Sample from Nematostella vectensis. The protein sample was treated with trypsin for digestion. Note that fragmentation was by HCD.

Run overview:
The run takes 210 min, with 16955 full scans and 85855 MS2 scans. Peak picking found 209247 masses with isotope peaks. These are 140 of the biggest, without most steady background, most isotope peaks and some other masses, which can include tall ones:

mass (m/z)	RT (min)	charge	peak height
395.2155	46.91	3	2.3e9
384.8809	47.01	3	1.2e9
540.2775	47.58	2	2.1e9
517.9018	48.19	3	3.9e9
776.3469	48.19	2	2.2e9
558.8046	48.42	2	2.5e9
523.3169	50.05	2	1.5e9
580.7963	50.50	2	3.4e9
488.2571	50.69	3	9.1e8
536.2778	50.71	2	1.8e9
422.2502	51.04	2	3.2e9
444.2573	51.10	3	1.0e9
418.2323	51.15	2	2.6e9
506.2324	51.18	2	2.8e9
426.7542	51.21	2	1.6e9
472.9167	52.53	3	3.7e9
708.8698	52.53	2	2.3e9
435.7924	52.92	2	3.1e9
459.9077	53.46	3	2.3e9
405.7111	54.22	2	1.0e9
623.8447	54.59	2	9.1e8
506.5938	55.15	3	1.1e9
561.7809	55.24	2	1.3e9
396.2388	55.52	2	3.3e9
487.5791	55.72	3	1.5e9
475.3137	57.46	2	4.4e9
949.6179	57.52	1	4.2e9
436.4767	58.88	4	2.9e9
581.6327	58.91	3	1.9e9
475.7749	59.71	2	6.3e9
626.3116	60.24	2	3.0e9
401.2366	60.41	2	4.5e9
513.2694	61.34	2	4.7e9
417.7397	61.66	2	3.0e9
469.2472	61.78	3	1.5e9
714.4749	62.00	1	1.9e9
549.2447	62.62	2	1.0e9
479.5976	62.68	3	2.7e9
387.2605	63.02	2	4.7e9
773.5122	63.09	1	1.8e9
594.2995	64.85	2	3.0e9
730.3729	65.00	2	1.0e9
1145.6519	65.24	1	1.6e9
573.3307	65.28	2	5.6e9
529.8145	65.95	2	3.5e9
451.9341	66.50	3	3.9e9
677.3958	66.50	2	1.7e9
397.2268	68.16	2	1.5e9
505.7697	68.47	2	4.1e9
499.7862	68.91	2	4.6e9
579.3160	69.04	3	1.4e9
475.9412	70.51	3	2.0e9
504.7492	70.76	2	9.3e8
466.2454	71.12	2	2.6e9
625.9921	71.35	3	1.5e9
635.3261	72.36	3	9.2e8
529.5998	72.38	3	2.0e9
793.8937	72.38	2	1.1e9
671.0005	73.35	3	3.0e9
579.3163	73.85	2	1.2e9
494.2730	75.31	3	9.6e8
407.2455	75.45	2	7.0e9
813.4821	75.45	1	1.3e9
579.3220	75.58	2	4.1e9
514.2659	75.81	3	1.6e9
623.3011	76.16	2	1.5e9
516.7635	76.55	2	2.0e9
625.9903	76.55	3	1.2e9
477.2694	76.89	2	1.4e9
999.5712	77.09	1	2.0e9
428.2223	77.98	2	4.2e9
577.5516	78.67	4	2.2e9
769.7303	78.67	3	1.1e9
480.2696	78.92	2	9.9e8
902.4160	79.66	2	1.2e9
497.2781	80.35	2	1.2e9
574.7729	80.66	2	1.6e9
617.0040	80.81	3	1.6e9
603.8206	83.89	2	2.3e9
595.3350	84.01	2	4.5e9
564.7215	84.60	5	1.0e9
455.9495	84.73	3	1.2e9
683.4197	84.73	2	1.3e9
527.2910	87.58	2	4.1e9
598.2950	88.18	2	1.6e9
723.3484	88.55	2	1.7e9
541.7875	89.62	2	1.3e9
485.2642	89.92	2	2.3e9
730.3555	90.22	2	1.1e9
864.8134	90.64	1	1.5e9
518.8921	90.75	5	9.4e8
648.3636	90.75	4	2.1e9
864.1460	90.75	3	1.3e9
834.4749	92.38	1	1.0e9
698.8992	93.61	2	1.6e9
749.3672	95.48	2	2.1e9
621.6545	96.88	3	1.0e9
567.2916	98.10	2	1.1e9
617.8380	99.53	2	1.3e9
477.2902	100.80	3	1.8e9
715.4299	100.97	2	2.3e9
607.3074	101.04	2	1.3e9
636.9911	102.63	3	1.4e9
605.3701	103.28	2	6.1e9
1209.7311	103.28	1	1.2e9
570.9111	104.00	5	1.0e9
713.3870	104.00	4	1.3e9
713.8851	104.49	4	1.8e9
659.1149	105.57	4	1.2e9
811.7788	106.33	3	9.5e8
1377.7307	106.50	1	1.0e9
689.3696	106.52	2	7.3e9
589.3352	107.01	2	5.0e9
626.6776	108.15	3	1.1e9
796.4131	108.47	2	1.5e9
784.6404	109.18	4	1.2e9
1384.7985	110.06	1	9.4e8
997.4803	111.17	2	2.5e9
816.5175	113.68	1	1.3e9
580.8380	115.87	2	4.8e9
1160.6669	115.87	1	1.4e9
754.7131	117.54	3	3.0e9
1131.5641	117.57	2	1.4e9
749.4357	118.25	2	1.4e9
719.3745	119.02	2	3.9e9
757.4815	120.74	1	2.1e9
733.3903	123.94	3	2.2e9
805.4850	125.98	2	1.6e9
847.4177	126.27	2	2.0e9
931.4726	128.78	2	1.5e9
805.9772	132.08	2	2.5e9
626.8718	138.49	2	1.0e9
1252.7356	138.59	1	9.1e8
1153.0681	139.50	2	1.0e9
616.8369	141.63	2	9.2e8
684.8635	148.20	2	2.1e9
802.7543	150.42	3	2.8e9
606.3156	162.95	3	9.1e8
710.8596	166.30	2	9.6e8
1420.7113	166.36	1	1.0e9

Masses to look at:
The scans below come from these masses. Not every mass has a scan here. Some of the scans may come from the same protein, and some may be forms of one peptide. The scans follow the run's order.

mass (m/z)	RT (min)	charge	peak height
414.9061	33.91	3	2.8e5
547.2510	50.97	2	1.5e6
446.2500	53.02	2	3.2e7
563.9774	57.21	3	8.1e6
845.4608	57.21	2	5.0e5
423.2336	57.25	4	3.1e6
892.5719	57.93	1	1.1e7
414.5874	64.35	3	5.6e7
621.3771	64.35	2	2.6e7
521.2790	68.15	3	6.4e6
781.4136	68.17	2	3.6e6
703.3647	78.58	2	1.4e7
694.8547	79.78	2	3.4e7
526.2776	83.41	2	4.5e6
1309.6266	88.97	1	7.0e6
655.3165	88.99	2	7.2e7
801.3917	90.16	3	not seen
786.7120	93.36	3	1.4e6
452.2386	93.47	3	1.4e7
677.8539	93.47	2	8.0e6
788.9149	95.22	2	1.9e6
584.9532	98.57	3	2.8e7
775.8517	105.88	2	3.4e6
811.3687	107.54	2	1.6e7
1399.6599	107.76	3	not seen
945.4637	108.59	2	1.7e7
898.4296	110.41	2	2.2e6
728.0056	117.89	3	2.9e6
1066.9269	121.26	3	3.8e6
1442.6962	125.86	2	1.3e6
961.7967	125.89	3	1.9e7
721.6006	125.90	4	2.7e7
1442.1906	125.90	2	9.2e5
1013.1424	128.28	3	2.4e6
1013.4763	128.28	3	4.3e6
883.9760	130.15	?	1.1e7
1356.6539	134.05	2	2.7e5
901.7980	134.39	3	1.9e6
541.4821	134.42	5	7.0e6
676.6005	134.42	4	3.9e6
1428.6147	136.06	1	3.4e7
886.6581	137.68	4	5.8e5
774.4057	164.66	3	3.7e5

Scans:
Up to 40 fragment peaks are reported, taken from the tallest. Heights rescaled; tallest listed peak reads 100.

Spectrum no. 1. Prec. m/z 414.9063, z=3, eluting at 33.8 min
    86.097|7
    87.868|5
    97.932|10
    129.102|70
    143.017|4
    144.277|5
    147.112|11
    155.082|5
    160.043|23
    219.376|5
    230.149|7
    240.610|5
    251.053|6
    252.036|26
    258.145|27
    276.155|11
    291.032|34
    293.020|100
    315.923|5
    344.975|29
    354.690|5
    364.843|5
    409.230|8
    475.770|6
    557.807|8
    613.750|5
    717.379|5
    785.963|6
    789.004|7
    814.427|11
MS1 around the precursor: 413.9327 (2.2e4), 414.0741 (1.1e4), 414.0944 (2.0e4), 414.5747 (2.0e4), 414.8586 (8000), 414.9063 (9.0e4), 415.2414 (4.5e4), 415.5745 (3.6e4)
Interpreted peaks:
  147.112 y1
  276.155 y2
  717.379 y6
  814.427 y7
  557.807 y10^2+
  129.102 y1-18
  258.145 y2-18
  475.770 b9-17^2+
  409.230 prec-17^3+
  86.097 Imm-L/I
Putative IDs:
  KATKPVNLDEK (confidence 99%)

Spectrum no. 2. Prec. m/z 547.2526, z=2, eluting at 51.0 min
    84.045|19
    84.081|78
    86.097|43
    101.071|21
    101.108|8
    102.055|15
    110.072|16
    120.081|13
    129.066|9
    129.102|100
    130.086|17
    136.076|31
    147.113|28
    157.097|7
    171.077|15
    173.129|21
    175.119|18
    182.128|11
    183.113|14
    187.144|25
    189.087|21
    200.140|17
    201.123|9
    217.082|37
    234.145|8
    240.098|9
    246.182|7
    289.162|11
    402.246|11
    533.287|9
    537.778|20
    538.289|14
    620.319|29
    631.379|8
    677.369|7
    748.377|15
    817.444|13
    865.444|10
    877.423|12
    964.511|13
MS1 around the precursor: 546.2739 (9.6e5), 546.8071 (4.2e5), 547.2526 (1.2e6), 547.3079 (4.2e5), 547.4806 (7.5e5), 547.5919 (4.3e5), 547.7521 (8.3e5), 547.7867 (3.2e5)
Interpreted peaks:
  175.119 y1
  289.162 y2
  402.246 y3
  533.287 y4
  620.319 y5
  748.377 y6
  877.423 y7
  217.082 b2
  189.087 a2
  84.045 Imm-E-18
  86.097 Imm-L/I
  101.071 Imm-Q
  102.055 Imm-E
Putative IDs:
  TDEQSMLNR (confidence 99%)

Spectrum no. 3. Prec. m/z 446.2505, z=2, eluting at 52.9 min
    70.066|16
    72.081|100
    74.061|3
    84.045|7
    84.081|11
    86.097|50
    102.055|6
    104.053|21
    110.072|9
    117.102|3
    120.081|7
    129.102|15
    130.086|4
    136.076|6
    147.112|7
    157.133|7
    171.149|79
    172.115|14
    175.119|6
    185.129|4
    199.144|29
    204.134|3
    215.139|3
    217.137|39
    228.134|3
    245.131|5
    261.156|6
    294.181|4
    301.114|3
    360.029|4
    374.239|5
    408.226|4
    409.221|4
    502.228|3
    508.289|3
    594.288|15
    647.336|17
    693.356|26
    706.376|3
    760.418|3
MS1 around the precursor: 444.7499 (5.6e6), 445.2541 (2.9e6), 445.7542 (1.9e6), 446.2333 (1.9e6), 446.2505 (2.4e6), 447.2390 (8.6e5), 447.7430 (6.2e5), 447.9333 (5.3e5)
Interpreted peaks:
  147.112 y1
  294.181 y2
  408.226 y3
  594.288 y5
  693.356 y6
  199.144 b2
  129.102 y1-18
  130.086 y1-17
  171.149 a2
  301.114 GEN internal
  72.081 Imm-V
  84.045 Imm-E-18
  84.081 Imm-K-17
  102.055 Imm-E
  120.081 Imm-F
Putative IDs:
  VVVGENFK (confidence 99%)

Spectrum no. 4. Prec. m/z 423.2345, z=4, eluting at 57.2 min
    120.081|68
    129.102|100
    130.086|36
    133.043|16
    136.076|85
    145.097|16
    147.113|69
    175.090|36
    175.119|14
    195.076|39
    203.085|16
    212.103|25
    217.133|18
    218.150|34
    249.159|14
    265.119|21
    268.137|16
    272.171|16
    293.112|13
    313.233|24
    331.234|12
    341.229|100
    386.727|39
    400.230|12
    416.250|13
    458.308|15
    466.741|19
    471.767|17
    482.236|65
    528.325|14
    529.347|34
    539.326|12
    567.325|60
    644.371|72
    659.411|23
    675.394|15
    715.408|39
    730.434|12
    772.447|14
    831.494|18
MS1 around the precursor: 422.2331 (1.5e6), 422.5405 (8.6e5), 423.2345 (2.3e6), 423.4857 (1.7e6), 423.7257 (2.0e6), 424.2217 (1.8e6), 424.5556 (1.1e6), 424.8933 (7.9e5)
Interpreted peaks:
  147.113 y1
  659.411 y6
  831.494 y8
  416.250 y8^2+
  341.229 b3
  567.325 b5
  129.102 y1-18
  130.086 y1-17
  471.767 y9-18^2+
  313.233 a3
  539.326 a5
  136.076 Imm-Y
Putative IDs:
  RLAPEYETAAEALKK (confidence 90%)

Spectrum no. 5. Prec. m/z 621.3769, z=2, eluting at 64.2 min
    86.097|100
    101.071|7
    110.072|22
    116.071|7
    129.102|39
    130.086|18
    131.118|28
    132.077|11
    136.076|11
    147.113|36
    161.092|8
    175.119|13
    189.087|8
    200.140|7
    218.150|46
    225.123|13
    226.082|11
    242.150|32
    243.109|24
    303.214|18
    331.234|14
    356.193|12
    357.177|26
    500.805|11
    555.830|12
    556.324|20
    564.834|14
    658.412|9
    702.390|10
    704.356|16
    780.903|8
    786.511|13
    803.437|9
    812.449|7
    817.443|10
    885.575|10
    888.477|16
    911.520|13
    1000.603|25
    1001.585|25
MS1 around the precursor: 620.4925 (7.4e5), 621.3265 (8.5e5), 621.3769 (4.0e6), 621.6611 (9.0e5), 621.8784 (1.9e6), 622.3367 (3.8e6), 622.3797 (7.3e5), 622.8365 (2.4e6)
Interpreted peaks:
  147.113 y1
  218.150 y2
  331.234 y3
  658.412 y6
  786.511 y7
  885.575 y8
  1000.603 y9
  500.805 y9^2+
  564.834 y10^2+
  242.150 b2
  357.177 b3
  812.449 b7
  911.520 b8
  129.102 y1-18
  130.086 y1-17
  200.140 y2-18
  555.830 y10-18^2+
  556.324 y10-17^2+
  225.123 b2-17
  86.097 Imm-L/I
  101.071 Imm-Q
Putative IDs:
  LQDVKDIVIAK (confidence 99%)

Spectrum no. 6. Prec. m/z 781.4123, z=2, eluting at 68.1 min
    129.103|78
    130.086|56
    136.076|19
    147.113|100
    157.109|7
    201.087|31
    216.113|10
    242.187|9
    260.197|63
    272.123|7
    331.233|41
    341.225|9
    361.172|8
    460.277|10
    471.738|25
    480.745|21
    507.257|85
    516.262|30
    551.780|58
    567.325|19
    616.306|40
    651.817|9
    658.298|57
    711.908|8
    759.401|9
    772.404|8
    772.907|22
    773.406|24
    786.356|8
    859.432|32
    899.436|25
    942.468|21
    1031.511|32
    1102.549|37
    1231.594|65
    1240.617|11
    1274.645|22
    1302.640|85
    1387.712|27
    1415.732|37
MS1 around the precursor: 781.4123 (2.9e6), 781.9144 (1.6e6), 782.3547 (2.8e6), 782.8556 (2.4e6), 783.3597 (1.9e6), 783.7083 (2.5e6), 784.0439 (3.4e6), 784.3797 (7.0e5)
Relative to scan 4, the neutral mass is about 128.10 Da lighter. Recurring here: scan 4's b3, b5 and y1.
Interpreted peaks:
  147.113 y1
  260.197 y2
  331.233 y3
  460.277 y4
  341.225 b3
  567.325 b5
  859.432 b7
  480.745 b8^2+
  1031.511 b9
  516.262 b9^2+
  1102.549 b10
  551.780 b10^2+
  1231.594 b11
  616.306 b11^2+
  1302.640 b12
  651.817 b12^2+
  1415.732 b13
  129.103 y1-18
  130.086 y1-17
  242.187 y2-18
  1274.645 y12-18
  1387.712 y13-18
  942.468 b8-18
  471.738 b8-18^2+
  507.257 b9-18^2+
  772.404 prec-18^2+
  772.907 prec-17^2+
  201.087 AE internal
  272.123 AAE internal
  136.076 Imm-Y
  773.406 prec-17^2+ 13C
Putative IDs:
  RLAPEYETAAEALK (confidence 99%)

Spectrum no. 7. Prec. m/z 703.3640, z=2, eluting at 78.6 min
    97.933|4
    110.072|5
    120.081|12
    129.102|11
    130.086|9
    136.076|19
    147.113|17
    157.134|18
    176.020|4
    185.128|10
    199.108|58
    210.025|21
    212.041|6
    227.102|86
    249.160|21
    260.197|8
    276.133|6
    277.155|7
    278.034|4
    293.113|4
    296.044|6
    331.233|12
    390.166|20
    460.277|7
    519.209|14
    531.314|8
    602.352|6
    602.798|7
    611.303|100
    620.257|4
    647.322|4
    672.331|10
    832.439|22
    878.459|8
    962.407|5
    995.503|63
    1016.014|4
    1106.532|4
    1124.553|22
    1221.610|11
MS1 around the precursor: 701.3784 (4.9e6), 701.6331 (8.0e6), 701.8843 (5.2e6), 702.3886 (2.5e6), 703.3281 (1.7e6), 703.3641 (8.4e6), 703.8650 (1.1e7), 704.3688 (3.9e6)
Against scan 6, this peptide measures about 156.10 Da lighter. The peaks in common include that scan's y1, y2, y3 and y4. Shifted by that mass: scan 6's b3 to 185.128 (b2 here).
Interpreted peaks:
  147.113 y1
  260.197 y2
  331.233 y3
  460.277 y4
  531.314 y5
  602.352 y6
  832.439 y8
  995.503 y9
  1124.553 y10
  611.303 y11^2+
  185.128 b2
  129.102 y1-18
  130.086 y1-17
  1106.532 y10-18
  157.134 a2
  199.108 PE-28 internal
  227.102 PE internal
  293.113 EY internal
  390.166 PEY internal
  519.209 PEYE internal
  620.257 PEYET internal
  136.076 Imm-Y
Putative IDs:
  LAPEYETAAEALK (confidence 99%)

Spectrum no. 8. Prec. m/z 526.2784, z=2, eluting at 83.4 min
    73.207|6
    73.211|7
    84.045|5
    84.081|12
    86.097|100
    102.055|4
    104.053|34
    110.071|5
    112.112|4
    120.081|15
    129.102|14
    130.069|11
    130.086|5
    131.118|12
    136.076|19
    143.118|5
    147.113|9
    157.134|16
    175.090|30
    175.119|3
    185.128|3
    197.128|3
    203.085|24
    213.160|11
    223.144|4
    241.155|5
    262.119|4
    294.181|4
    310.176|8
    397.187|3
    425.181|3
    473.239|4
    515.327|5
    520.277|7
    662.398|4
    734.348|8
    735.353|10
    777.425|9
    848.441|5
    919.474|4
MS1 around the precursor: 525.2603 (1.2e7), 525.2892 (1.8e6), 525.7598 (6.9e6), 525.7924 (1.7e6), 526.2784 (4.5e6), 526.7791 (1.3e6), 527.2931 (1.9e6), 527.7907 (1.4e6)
Interpreted peaks:
  175.119 y1
  515.327 y5
  662.398 y6
  777.425 y7
  86.097 Imm-L/I
  120.081 Imm-F
Putative IDs:
  LC[Carbamidomethyl]DFGVALR selected as M+1 (confidence 70%)
  EHPRHTFK (confidence 5%)
More than one peptide fits the precursor and some of the fragments.

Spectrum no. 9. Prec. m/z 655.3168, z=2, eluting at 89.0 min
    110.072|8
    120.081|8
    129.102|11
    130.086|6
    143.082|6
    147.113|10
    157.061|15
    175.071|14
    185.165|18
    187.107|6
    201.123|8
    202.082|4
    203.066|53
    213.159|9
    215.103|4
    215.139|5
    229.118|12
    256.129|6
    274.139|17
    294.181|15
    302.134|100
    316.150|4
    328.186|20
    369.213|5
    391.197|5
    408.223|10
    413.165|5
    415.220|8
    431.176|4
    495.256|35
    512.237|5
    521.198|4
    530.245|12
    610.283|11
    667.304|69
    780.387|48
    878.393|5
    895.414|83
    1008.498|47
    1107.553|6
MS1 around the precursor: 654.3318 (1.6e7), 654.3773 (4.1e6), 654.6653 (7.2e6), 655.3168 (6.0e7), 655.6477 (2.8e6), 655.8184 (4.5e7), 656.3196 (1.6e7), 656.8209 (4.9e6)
Interpreted peaks:
  147.113 y1
  294.181 y2
  408.223 y3
  495.256 y4
  610.283 y5
  667.304 y6
  780.387 y7
  895.414 y8
  1008.498 y9
  203.066 b2
  302.134 b3
  415.220 b4
  530.245 b5
  129.102 y1-18
  130.086 y1-17
  391.197 y3-17
  878.393 y8-17
  512.237 b5-18
  175.071 a2
  274.139 a3
  185.165 VL-28 internal
  187.107 DV-28 internal
  201.123 LD-28 internal
  202.082 SN internal
  213.159 VL internal
  215.103 DV internal
  229.118 LD internal
  328.186 DVL internal
  120.081 Imm-F
Putative IDs:
  SDVLDLGDSNFK (confidence 99%)

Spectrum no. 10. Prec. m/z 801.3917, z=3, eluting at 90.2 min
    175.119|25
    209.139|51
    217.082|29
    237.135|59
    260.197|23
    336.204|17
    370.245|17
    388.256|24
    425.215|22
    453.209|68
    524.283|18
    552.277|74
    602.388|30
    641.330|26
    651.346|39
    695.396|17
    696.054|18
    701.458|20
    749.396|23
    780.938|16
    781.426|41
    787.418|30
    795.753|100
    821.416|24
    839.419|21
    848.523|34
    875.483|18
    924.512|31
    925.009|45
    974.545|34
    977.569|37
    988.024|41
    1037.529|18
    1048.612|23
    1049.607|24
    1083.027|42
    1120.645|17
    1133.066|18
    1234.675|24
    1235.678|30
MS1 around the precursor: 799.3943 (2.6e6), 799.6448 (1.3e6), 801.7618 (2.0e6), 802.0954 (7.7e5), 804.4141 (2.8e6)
Interpreted peaks: -
Putative IDs: no peptide assigned

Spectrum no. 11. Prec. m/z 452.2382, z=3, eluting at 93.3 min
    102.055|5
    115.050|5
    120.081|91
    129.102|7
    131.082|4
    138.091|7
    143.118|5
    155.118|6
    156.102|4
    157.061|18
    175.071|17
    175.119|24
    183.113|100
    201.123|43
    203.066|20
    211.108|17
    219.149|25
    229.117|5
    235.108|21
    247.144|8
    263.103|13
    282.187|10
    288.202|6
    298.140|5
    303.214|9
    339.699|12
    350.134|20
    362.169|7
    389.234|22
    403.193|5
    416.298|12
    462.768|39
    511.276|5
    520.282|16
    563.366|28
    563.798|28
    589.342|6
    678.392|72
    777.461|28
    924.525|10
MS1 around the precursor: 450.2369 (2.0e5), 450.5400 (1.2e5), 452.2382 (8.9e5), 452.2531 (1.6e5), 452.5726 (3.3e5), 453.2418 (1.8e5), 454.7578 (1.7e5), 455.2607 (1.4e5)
Interpreted peaks:
  175.119 y1
  303.214 y2
  416.298 y3
  563.366 y4
  282.187 y4^2+
  678.392 y5
  339.699 y5^2+
  777.461 y6
  389.234 y6^2+
  924.525 y7
  462.768 y7^2+
  520.282 y8^2+
  563.798 y9^2+
  229.117 b2
  511.276 y8-18^2+
  211.108 b2-18
  298.140 b3-18
  102.055 a1
  201.123 a2
  175.071 SD-28 internal
  203.066 SD internal
  219.149 FV-28 internal
  235.108 DF-28 internal
  247.144 FV internal
  263.103 DF internal
  350.134 SDF internal
  362.169 DFV internal
  120.081 Imm-F
Putative IDs:
  EVSDFVDFIKR (confidence 99%)

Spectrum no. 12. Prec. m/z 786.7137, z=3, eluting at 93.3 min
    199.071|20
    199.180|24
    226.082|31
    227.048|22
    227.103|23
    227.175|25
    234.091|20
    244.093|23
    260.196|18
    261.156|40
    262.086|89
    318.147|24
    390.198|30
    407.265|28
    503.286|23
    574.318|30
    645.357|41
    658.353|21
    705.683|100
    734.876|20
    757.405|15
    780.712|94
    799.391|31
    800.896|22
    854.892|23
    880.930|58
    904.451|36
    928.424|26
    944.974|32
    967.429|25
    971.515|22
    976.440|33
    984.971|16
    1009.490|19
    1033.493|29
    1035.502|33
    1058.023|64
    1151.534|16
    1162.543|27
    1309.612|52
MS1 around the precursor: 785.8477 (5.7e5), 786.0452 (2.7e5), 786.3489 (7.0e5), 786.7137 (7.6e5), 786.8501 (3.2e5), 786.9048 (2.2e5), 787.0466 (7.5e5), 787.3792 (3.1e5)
Interpreted peaks:
  260.196 y2
  407.265 y3
  734.876 y13^2+
  799.391 y14^2+
  880.930 y15^2+
  944.974 y16^2+
  1009.490 y17^2+
  1058.023 y18^2+
  705.683 y18^3+
  244.093 b2
  976.440 b17^2+
  226.082 b2-18
  967.429 b17-18^2+
  780.712 prec-18^3+
Putative IDs:
  ENPEKYEGGREVSDFVDFIK (confidence 90%)

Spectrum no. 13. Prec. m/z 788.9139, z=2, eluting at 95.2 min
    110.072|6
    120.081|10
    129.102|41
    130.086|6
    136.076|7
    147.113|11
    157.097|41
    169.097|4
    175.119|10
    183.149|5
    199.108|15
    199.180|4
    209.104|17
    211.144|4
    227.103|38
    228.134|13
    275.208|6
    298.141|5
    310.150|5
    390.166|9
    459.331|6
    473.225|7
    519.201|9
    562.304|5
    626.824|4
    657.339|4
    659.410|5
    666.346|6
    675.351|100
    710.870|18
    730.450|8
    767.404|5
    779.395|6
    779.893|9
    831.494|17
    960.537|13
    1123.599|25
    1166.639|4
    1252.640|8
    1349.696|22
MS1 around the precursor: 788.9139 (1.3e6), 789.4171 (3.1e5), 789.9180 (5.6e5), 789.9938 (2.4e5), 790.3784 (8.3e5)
Relative to scan 4, this peptide measures about 113.10 Da lighter. The peaks in common include that scan's y1, y6 and y8. Moved by the same mass: that scan's b3 to 228.134 (b2 here).
Interpreted peaks:
  147.113 y1
  275.208 y2
  459.331 y4
  659.410 y6
  730.450 y7
  831.494 y8
  960.537 y9
  1123.599 y10
  562.304 y10^2+
  1252.640 y11
  626.824 y11^2+
  1349.696 y12
  675.351 y12^2+
  710.870 y13^2+
  157.097 b1
  228.134 b2
  130.086 y1-17
  666.346 y12-18^2+
  129.102 a1
  169.097 AP internal
  199.108 PE-28 internal
  227.103 PE internal
  298.141 APE internal
  390.166 PEY internal
  136.076 Imm-Y
Putative IDs:
  [Carbamyl]-LAPEYETAAEALKK (confidence 85%)

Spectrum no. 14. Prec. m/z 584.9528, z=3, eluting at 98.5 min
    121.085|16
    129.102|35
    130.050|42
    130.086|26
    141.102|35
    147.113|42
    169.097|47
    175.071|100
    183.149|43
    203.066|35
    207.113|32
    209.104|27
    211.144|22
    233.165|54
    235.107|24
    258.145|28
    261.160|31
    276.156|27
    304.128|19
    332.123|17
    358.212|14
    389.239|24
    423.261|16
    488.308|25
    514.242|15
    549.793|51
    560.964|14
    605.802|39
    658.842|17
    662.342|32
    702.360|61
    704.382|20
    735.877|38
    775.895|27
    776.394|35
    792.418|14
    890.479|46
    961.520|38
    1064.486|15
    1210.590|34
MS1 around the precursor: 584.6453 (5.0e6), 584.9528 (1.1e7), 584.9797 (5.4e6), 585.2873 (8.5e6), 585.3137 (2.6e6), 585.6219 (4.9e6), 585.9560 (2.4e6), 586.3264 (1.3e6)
Interpreted peaks:
  147.113 y1
  276.156 y2
  389.239 y3
  488.308 y4
  704.382 y6
  890.479 y8
  961.520 y9
  549.793 y10^2+
  658.842 y12^2+
  702.360 y13^2+
  775.895 y14^2+
  203.066 b2
  129.102 y1-18
  130.086 y1-17
  258.145 y2-18
  332.123 b3-18
  175.071 a2
  207.113 SF-28 internal
  209.104 AH internal
  235.107 SF internal
  776.394 y14^2+ 13C
Putative IDs:
  DSFSFAHASVTDVLEK (confidence 99%)

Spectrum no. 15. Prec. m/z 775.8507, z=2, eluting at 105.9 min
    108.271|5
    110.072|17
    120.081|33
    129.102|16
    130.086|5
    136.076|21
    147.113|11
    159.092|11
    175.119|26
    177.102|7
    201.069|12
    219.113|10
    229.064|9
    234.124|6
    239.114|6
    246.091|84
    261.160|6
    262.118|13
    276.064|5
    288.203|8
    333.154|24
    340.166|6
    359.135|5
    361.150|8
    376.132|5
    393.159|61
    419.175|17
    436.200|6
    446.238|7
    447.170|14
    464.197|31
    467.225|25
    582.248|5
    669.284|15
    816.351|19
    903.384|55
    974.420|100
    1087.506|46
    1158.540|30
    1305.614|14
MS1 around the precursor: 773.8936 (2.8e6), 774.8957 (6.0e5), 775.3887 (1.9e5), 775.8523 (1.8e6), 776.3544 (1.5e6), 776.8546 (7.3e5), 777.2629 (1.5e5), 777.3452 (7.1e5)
Interpreted peaks:
  175.119 y1
  467.225 y3
  582.248 y4
  669.284 y5
  816.351 y6
  903.384 y7
  974.420 y8
  1087.506 y9
  1158.540 y10
  1305.614 y11
  246.091 b2
  393.159 b3
  464.197 b4
  229.064 b2-17
  376.132 b3-17
  447.170 b4-17
  436.200 a4
  219.113 FA internal
  234.124 NF-28 internal
  262.118 NF internal
  333.154 NFA internal
  446.238 NFAI internal
  120.081 Imm-F
  136.076 Imm-Y
Putative IDs:
  MNFAIASFSDYER (confidence 99%)

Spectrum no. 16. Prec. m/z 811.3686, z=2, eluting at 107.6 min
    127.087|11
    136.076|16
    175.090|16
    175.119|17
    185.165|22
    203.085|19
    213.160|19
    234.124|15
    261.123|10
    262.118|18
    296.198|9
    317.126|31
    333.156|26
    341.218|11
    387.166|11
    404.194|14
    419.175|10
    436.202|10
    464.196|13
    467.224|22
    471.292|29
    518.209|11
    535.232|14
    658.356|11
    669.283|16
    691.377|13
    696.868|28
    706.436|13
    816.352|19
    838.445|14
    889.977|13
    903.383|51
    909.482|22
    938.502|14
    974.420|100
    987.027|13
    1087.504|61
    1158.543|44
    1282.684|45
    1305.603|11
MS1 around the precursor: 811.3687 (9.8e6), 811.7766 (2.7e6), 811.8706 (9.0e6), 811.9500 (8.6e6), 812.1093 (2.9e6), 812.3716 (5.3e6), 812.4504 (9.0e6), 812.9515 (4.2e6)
Compared with scan 15, the neutral mass is about 71.04 Da heavier. Recurring here: that scan's y3, y5, y6, y7, y8, y9, y10 and y11. Moved by the same mass: scan 15's b2 to 317.126 (b3 here), b3 to 464.196 (b4 here), b4 to 535.232 (b5 here).
Interpreted peaks:
  175.119 y1
  467.224 y3
  669.283 y5
  816.352 y6
  903.383 y7
  974.420 y8
  1087.504 y9
  1158.543 y10
  1305.603 y11
  203.085 b2
  317.126 b3
  464.196 b4
  535.232 b5
  518.209 b5-17
  175.090 a2
  436.202 a4
  234.124 NF-28 internal
  262.118 NF internal
  333.156 NFA internal
  136.076 Imm-Y
Putative IDs:
  AMNFAIASFSDYER (confidence 99%)

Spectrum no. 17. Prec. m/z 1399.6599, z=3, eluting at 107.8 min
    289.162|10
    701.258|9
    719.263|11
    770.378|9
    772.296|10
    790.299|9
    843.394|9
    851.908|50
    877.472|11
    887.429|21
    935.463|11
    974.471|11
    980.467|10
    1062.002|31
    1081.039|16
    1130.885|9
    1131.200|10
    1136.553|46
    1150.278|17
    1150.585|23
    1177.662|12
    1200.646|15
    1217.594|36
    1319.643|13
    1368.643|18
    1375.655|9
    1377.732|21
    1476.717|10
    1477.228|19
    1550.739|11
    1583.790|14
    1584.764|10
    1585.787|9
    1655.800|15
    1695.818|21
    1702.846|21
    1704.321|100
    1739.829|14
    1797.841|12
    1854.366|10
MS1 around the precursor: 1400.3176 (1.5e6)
Interpreted peaks:
  289.162 y3
  935.463 y8
  851.908 y15^2+
  887.429 y16^2+
  980.467 y17^2+
  1062.002 y18^2+
  1217.594 y21^2+
  1319.643 y23^2+
  1476.717 y26^2+
  1655.800 y29^2+
  1704.321 y30^2+
  1739.829 y31^2+
  1854.366 y33^2+
  719.263 b7
  790.299 b8
  843.394 y15-17^2+
  1695.818 y30-17^2+
  701.258 b7-18
  772.296 b8-18
  1477.228 y26^2+ 13C
Putative IDs:
  MDATANDAPPNFSVQGFPTIYWAPANNKENPEKYEGGR (confidence 90%)

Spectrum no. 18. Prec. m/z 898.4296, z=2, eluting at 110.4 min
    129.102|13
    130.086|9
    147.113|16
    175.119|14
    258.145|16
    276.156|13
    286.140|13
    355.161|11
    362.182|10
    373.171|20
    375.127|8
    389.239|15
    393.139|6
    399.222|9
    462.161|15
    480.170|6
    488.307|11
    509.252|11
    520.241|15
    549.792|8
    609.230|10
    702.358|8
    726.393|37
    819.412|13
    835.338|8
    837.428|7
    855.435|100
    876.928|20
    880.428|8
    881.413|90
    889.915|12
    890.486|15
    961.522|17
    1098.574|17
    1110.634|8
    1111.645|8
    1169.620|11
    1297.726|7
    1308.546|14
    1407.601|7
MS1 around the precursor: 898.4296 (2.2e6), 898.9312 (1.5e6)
Relative to scan 14, the neutral mass is about 43.01 Da heavier. Recurring here: scan 14's y1, y2, y3, y4, y8, y9, y10^2+ and y13^2+.
Interpreted peaks:
  147.113 y1
  276.156 y2
  389.239 y3
  488.307 y4
  890.486 y8
  961.522 y9
  1098.574 y10
  549.792 y10^2+
  1169.620 y11
  702.358 y13^2+
  819.412 y15^2+
  393.139 b3
  480.170 b4
  835.338 b7
  1308.546 b12
  1407.601 b13
  129.102 y1-18
  130.086 y1-17
  258.145 y2-18
  375.127 b3-18
  462.161 b4-18
  609.230 b5-18
  889.915 prec-17^2+
Putative IDs:
  [Carbamyl]-DSFSFAHASVTDVLEK (confidence 85%)

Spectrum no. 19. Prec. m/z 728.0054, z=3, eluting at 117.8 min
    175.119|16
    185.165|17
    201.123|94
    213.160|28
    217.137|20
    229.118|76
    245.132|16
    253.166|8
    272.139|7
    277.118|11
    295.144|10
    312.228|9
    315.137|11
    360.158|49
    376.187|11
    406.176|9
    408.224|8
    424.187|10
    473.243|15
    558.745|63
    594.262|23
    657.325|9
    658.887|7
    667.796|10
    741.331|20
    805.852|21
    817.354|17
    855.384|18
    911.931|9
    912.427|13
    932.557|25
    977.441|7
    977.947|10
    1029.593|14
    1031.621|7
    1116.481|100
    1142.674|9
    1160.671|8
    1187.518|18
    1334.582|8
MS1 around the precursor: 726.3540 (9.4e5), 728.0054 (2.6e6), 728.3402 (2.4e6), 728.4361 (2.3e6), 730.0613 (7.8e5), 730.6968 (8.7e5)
Interpreted peaks:
  175.119 y1
  657.325 y5
  817.354 y6
  1116.481 y8
  558.745 y8^2+
  1187.518 y9
  594.262 y9^2+
  1334.582 y10
  667.796 y10^2+
  741.331 y11^2+
  805.852 y12^2+
  855.384 y13^2+
  911.931 y14^2+
  977.441 y15^2+
  229.118 b2
  360.158 b3
  473.243 b4
  201.123 a2
  185.165 LV-28 internal
  213.160 LV internal
  217.137 IM-28 internal
  245.132 IM internal
  277.118 EF internal
  295.144 FF internal
  376.187 VEF internal
  406.176 EFF-18 internal
  424.187 EFF internal
  912.427 y14^2+ 13C
  977.947 y15^2+ 13C
Putative IDs:
  DIMLVEFFAPW[Oxidation]C[Carbamidomethyl]GHC[Carbamidomethyl]KR (confidence 80%)
  DIMLVEFFAP[Oxidation]WC[Carbamidomethyl]GHC[Carbamidomethyl]KR (confidence 20%)
The site of the modification is ambiguous.

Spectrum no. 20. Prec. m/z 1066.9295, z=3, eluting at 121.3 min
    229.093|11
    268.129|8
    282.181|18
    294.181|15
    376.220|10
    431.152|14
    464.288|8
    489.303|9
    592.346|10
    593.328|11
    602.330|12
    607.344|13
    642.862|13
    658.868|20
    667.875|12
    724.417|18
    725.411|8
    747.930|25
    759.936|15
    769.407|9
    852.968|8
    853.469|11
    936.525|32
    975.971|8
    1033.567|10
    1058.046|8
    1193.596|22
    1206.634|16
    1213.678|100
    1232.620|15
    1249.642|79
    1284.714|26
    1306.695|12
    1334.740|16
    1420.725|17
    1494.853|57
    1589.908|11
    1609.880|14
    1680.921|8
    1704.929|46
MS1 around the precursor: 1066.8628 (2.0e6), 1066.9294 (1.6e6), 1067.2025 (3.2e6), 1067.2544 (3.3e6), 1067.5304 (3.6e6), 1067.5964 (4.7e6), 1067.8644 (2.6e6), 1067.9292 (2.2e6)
Interpreted peaks:
  376.220 y4
  489.303 y5
  1213.678 y12
  607.344 y12^2+
  1284.714 y13
  642.862 y13^2+
  1494.853 y15
  747.930 y15^2+
  1609.880 y16
  1680.921 y17
  936.525 b10
  1334.740 b14
  667.875 b14^2+
  724.417 b15^2+
  759.936 b16^2+
  1589.908 b17
  1704.929 b18
  852.968 b18^2+
  602.330 b13-18^2+
  658.868 b14-18^2+
  282.181 PIA internal
  853.469 b18^2+ 13C
Putative IDs:
  GRPLPSGVTAPSTILAADPIAPSDVNLVISAAK (confidence 90%)

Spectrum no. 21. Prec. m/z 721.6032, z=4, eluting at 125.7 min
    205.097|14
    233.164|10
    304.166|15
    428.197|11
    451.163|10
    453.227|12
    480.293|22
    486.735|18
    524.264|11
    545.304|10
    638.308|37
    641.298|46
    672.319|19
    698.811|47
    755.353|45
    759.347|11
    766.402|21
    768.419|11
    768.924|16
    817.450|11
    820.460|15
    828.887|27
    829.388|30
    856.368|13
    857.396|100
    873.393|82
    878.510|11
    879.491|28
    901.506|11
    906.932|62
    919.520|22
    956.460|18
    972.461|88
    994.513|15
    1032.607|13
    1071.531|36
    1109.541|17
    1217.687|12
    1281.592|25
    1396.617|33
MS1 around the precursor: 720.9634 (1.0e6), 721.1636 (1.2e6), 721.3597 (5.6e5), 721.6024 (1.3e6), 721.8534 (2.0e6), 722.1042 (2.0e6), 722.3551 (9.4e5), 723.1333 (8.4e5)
Interpreted peaks:
  453.227 y3
  524.264 y4
  638.308 y5
  766.402 y6
  879.491 y7
  994.513 y8
  1109.541 y9
  1281.592 y11
  641.298 y11^2+
  1396.617 y12
  698.811 y12^2+
  755.353 y13^2+
  828.887 y14^2+
  857.396 y15^2+
  906.932 y16^2+
  956.460 y17^2+
  672.319 b6
  759.347 b7
  873.393 b8
  972.461 b9
  486.735 b9^2+
  1071.531 b10
  856.368 b8-17
  428.197 b8-18^2+
  205.097 GF internal
  304.166 VGF internal
  829.388 y14^2+ 13C
Putative IDs:
  KLDDAESNVVVGFLDGDDDLKNAFMR (confidence 99%)

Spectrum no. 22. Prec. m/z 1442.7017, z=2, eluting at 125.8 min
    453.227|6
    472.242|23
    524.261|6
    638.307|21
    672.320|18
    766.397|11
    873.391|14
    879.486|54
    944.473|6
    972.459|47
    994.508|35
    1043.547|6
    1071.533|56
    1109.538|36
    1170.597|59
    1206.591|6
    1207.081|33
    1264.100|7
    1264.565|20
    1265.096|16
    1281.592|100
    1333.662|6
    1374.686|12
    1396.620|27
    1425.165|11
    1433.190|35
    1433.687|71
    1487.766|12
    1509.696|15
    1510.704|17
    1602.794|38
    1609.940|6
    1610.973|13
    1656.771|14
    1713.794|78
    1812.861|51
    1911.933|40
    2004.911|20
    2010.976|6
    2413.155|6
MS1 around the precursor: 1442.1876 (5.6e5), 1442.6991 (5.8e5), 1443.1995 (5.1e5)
Interpreted peaks:
  453.227 y3
  524.261 y4
  638.307 y5
  766.397 y6
  879.486 y7
  994.508 y8
  1109.538 y9
  1281.592 y11
  1396.620 y12
  1509.696 y13
  1656.771 y14
  1713.794 y15
  1812.861 y16
  1911.933 y17
  2010.976 y18
  1206.591 y22^2+
  1264.100 y23^2+
  472.242 b4
  672.320 b6
  873.391 b8
  972.459 b9
  1071.533 b10
  1170.597 b11
  1374.686 b13
  1487.766 b14
  1602.794 b15
  2004.911 b19
  1264.565 y11-17
  2413.155 b23-18
  1207.081 b23-18^2+
  944.473 a9
  1433.190 prec-18^2+
  1433.687 prec-17^2+
  1510.704 y13 13C
Putative IDs:
  KLDDAESNVVVGFLDGDDDLKNAFMR selected as M+1 (confidence 99%)

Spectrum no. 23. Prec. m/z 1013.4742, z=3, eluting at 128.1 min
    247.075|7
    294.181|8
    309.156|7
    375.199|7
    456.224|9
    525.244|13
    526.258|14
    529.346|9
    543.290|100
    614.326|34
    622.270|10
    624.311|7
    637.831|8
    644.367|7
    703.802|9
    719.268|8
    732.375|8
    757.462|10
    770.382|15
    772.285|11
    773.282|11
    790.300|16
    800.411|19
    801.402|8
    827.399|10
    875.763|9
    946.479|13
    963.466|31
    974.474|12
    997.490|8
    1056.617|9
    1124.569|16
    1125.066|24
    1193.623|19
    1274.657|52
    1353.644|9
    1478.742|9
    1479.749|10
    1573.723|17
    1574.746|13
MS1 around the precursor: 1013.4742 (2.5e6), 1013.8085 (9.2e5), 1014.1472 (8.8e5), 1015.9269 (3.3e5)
Interpreted peaks:
  375.199 y3
  543.290 y5
  614.326 y6
  800.411 y7
  963.466 y8
  1274.657 y11
  637.831 y11^2+
  1478.742 y13
  1124.569 y20^2+
  247.075 b2
  719.268 b7
  790.300 b8
  526.258 y5-17
  773.282 b8-17
  309.156 PPN internal
  456.224 PPNF internal
  732.375 PTIYWA internal
  1125.066 y20^2+ 13C
  1479.749 y13 13C
Putative IDs:
  MDATANDAPPNFSVQGFPTIYWAPANNK selected as M+1 (confidence 75%)
  MDATANDAPPN[Deamidated]FSVQGFPTIYWAPANNK (confidence 10%)
Deamidation and a 13C precursor both add about 1 Da.

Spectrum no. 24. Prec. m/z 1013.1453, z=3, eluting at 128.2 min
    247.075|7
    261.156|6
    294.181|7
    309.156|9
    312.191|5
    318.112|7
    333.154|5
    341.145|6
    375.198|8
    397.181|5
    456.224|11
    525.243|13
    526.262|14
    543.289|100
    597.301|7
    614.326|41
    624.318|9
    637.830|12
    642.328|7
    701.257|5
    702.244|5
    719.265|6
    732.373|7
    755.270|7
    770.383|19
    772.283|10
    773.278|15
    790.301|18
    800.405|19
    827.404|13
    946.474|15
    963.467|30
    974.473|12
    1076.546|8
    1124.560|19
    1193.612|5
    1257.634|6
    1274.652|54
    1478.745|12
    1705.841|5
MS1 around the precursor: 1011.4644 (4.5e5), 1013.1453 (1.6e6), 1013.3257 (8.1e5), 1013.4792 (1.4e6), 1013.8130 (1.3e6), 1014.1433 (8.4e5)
Compared with scan 17, this peptide measures about 1159.54 Da lighter. Recurring here: that scan's b7 and b8. Shifted by that mass, divided by the ion's charge: scan 17's y21^2+ to 637.830 (y11^2+ here), y30^2+ to 1124.560 (y20^2+ here).
Interpreted peaks:
  261.156 y2
  375.198 y3
  543.289 y5
  614.326 y6
  800.405 y7
  963.467 y8
  1076.546 y9
  1274.652 y11
  637.830 y11^2+
  1478.745 y13
  1124.560 y20^2+
  247.075 b2
  318.112 b3
  719.265 b7
  790.301 b8
  526.262 y5-17
  597.301 y6-17
  1257.634 y11-17
  701.257 b7-18
  702.244 b7-17
  773.278 b8-17
  294.181 PTI-18 internal
  309.156 PPN internal
  312.191 PTI internal
  333.154 QGF internal
  397.181 PANN internal
  456.224 PPNF internal
  642.328 PPNFSV internal
  732.373 PTIYWA internal
Putative IDs:
  MDATANDAPPNFSVQGFPTIYWAPANNK (confidence 99%)

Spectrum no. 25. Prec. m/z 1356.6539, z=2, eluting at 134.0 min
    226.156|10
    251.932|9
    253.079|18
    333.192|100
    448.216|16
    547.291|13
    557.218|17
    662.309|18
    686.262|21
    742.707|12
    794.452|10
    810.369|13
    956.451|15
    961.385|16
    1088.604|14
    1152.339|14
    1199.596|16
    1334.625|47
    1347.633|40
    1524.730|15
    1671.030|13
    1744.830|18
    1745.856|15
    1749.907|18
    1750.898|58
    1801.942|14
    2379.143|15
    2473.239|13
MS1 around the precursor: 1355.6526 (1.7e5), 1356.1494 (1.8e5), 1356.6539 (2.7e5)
Interpreted peaks:
  333.192 y2
  448.216 y3
  547.291 y4
  662.309 y5
  956.451 y7
  1524.730 y12
  1749.907 y14
  557.218 b5
  686.262 b6
  961.385 b8
  2379.143 y19-18
  226.156 PK internal
  1750.898 y14 13C
Putative IDs:
  TPDNEEQFPKPLC[Carbamidomethyl]VVFFDVDWK selected as M+2 (confidence 90%)

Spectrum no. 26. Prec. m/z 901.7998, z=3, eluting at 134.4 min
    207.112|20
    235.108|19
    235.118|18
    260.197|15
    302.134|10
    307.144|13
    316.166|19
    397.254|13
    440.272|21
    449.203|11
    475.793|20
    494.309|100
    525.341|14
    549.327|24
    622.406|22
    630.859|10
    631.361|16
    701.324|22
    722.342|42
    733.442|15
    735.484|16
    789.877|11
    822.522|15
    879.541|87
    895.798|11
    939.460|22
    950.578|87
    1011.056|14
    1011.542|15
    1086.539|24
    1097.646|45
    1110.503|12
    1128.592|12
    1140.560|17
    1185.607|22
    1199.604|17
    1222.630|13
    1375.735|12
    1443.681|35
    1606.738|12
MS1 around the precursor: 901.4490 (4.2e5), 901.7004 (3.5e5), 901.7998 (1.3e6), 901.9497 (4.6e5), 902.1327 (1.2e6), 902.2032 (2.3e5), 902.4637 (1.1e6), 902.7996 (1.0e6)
Interpreted peaks:
  260.197 y2
  397.254 y3
  494.309 y4
  622.406 y5
  735.484 y6
  822.522 y7
  879.541 y8
  440.272 y8^2+
  950.578 y9
  475.793 y9^2+
  1097.646 y10
  549.327 y10^2+
  630.859 y11^2+
  1375.735 y12
  1011.056 y17^2+
  1185.607 y20^2+
  235.108 b2
  449.203 b4
  939.460 b8
  1199.604 b10
  1443.681 b12
  722.342 b12^2+
  1606.738 b13
  316.166 b3-18
  207.112 a2
  895.798 prec-18^3+
  235.118 PH internal
  302.134 SVD internal
  631.361 y11^2+ 13C
Putative IDs:
  FSVDSFKQFLEDYFAGSLKPHIK (confidence 99%)

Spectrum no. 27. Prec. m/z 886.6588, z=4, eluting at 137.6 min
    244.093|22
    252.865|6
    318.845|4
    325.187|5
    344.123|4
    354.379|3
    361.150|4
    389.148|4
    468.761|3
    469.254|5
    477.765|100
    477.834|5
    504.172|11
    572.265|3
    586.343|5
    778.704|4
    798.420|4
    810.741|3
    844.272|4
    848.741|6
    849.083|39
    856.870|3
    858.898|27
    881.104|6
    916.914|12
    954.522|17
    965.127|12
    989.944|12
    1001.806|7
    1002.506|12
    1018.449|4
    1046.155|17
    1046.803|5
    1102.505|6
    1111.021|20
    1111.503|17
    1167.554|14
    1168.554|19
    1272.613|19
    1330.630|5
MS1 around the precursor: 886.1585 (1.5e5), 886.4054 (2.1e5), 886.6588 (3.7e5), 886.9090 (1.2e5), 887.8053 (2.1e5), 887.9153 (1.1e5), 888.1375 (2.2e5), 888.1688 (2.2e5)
Interpreted peaks:
  586.343 y5
  954.522 y8
  477.765 y8^2+
  318.845 y8^3+
  858.898 y14^2+
  989.944 y16^2+
  1167.554 y19^2+
  778.704 y19^3+
  1272.613 y21^2+
  848.741 y21^3+
  244.093 b2
  468.761 y8-18^2+
  469.254 y8-17^2+
  1102.505 y18-17^2+
  389.148 b3-18
  504.172 b4-18
  325.187 NPL internal
  849.083 y21^3+ 13C
Putative IDs:
  ENYDQSFNPLIELFDWC[Carbamidomethyl]TAEDPRDRPSAR selected as M+2 (confidence 85%)

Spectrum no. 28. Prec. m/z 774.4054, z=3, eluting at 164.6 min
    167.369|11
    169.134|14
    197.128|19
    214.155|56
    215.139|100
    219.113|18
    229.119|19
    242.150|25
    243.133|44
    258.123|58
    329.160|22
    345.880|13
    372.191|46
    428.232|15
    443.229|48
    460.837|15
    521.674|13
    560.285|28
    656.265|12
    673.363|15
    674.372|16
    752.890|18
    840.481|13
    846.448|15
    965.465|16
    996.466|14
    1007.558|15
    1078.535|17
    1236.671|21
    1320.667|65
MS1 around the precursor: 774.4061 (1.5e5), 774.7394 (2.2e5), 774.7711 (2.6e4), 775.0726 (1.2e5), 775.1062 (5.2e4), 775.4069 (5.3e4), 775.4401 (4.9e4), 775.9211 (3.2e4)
Interpreted peaks:
  560.285 y4
  673.363 y5
  965.465 y7
  1320.667 y11
  752.890 y13^2+
  243.133 b2
  372.191 b3-18
  443.229 b4-18
  215.139 a2
  219.113 FA internal
  242.150 AVA internal
  258.123 AW internal
  329.160 AWA internal
Putative IDs:
  EIFAVAWAIGNALEYLHFEK (confidence 90%)

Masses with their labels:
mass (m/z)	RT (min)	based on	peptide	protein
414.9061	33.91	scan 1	KATKPVNLDEK	Protein disulfide-isomerase (A7SXD7)
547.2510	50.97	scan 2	TDEQSMLNR	Ragulator complex protein LAMTOR1 (A7RFI0)
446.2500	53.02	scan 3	VVVGENFK	Protein disulfide-isomerase (A7SXD7)
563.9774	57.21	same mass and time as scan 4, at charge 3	RLAPEYETAAEALKK	Protein disulfide-isomerase (A7SXD7)
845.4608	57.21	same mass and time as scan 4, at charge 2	RLAPEYETAAEALKK	Protein disulfide-isomerase (A7SXD7)
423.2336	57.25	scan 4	RLAPEYETAAEALKK	Protein disulfide-isomerase (A7SXD7)
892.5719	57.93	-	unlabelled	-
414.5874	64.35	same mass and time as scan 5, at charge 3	LQDVKDIVIAK	Protein disulfide-isomerase (A7SXD7)
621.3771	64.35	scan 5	LQDVKDIVIAK	Protein disulfide-isomerase (A7SXD7)
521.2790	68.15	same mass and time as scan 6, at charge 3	RLAPEYETAAEALK	Protein disulfide-isomerase (A7SXD7)
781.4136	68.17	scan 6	RLAPEYETAAEALK	Protein disulfide-isomerase (A7SXD7)
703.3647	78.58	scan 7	LAPEYETAAEALK	Protein disulfide-isomerase (A7SXD7)
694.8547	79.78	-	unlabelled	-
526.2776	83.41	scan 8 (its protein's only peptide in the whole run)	LC[Carbamidomethyl]DFGVALR selected as M+1 (uncertain)	Protein kinase domain-containing protein (A7SDK2), if the peptide is right (rests on one peptide)
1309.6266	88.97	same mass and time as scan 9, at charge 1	SDVLDLGDSNFK	Protein disulfide-isomerase (A7SXD7)
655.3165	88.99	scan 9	SDVLDLGDSNFK	Protein disulfide-isomerase (A7SXD7)
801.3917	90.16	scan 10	unlabelled	-
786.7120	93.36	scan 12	ENPEKYEGGREVSDFVDFIK	Protein disulfide-isomerase (A7SXD7)
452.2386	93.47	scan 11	EVSDFVDFIKR	Protein disulfide-isomerase (A7SXD7)
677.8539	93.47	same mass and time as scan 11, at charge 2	EVSDFVDFIKR	Protein disulfide-isomerase (A7SXD7)
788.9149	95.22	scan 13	[Carbamyl]-LAPEYETAAEALKK	Protein disulfide-isomerase (A7SXD7)
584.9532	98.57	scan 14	DSFSFAHASVTDVLEK	Protein disulfide-isomerase (A7SXD7)
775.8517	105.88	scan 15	MNFAIASFSDYER	Protein disulfide-isomerase (A7SXD7)
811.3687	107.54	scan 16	AMNFAIASFSDYER	Protein disulfide-isomerase (A7SXD7)
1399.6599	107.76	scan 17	MDATANDAPPNFSVQGFPTIYWAPANNKENPEKYEGGR	Protein disulfide-isomerase (A7SXD7)
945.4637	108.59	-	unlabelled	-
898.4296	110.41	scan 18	[Carbamyl]-DSFSFAHASVTDVLEK	Protein disulfide-isomerase (A7SXD7)
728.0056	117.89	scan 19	DIMLVEFFAPW[Oxidation]C[Carbamidomethyl]GHC[Carbamidomethyl]KR (site uncertain)	Protein disulfide-isomerase (A7SXD7)
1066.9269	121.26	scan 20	GRPLPSGVTAPSTILAADPIAPSDVNLVISAAK	Ragulator complex protein LAMTOR1 (A7RFI0)
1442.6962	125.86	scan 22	KLDDAESNVVVGFLDGDDDLKNAFMR selected as M+1	Protein disulfide-isomerase (A7SXD7)
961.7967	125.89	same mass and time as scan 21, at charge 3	KLDDAESNVVVGFLDGDDDLKNAFMR	Protein disulfide-isomerase (A7SXD7)
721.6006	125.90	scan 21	KLDDAESNVVVGFLDGDDDLKNAFMR	Protein disulfide-isomerase (A7SXD7)
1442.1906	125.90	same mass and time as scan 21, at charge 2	KLDDAESNVVVGFLDGDDDLKNAFMR	Protein disulfide-isomerase (A7SXD7)
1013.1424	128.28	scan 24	MDATANDAPPNFSVQGFPTIYWAPANNK	Protein disulfide-isomerase (A7SXD7)
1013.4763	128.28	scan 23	MDATANDAPPNFSVQGFPTIYWAPANNK selected as M+1 (uncertain)	Protein disulfide-isomerase (A7SXD7)
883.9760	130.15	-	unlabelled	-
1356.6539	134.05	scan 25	TPDNEEQFPKPLC[Carbamidomethyl]VVFFDVDWK selected as M+2	Protein disulfide-isomerase (A7SXD7)
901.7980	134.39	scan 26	FSVDSFKQFLEDYFAGSLKPHIK	Protein disulfide-isomerase (A7SXD7)
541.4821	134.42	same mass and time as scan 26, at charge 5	FSVDSFKQFLEDYFAGSLKPHIK	Protein disulfide-isomerase (A7SXD7)
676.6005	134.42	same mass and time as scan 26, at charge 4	FSVDSFKQFLEDYFAGSLKPHIK	Protein disulfide-isomerase (A7SXD7)
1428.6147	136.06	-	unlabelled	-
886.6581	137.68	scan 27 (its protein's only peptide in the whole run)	ENYDQSFNPLIELFDWC[Carbamidomethyl]TAEDPRDRPSAR selected as M+2	Protein kinase domain-containing protein (A7SDK2) (rests on one peptide)
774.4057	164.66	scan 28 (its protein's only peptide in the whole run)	EIFAVAWAIGNALEYLHFEK	Protein kinase domain-containing protein (A7SDK2) (rests on one peptide)

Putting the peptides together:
- Scans 1, 3, 4, 5, 6, 7, 9, 11, 12, 13, 14, 15, 16, 17, 18, 19, 21, 22, 23, 24, 25 and 26: 19 peptides of Protein disulfide-isomerase (NEMVEDRAFT_v1g218982, A7SXD7). These scans cover residues 18-29, 36-66, 142-167, 174-189, 240-261, 285-298, 329-351, 365-372 and 408-478 of its 487 residues.
- Scans 2 and 20: 2 peptides of Ragulator complex protein LAMTOR1 (NEMVEDRAFT_v1g237860, A7RFI0). These scans cover residues 53-61 and 108-140 of its 164 residues.
- Scans 27 and 28: 2 peptides of Protein kinase domain-containing protein (NEMVEDRAFT_v1g114199, A7SDK2). These scans cover residues 109-128 and 249-277 of its 294 residues. Scan 8 may belong here too.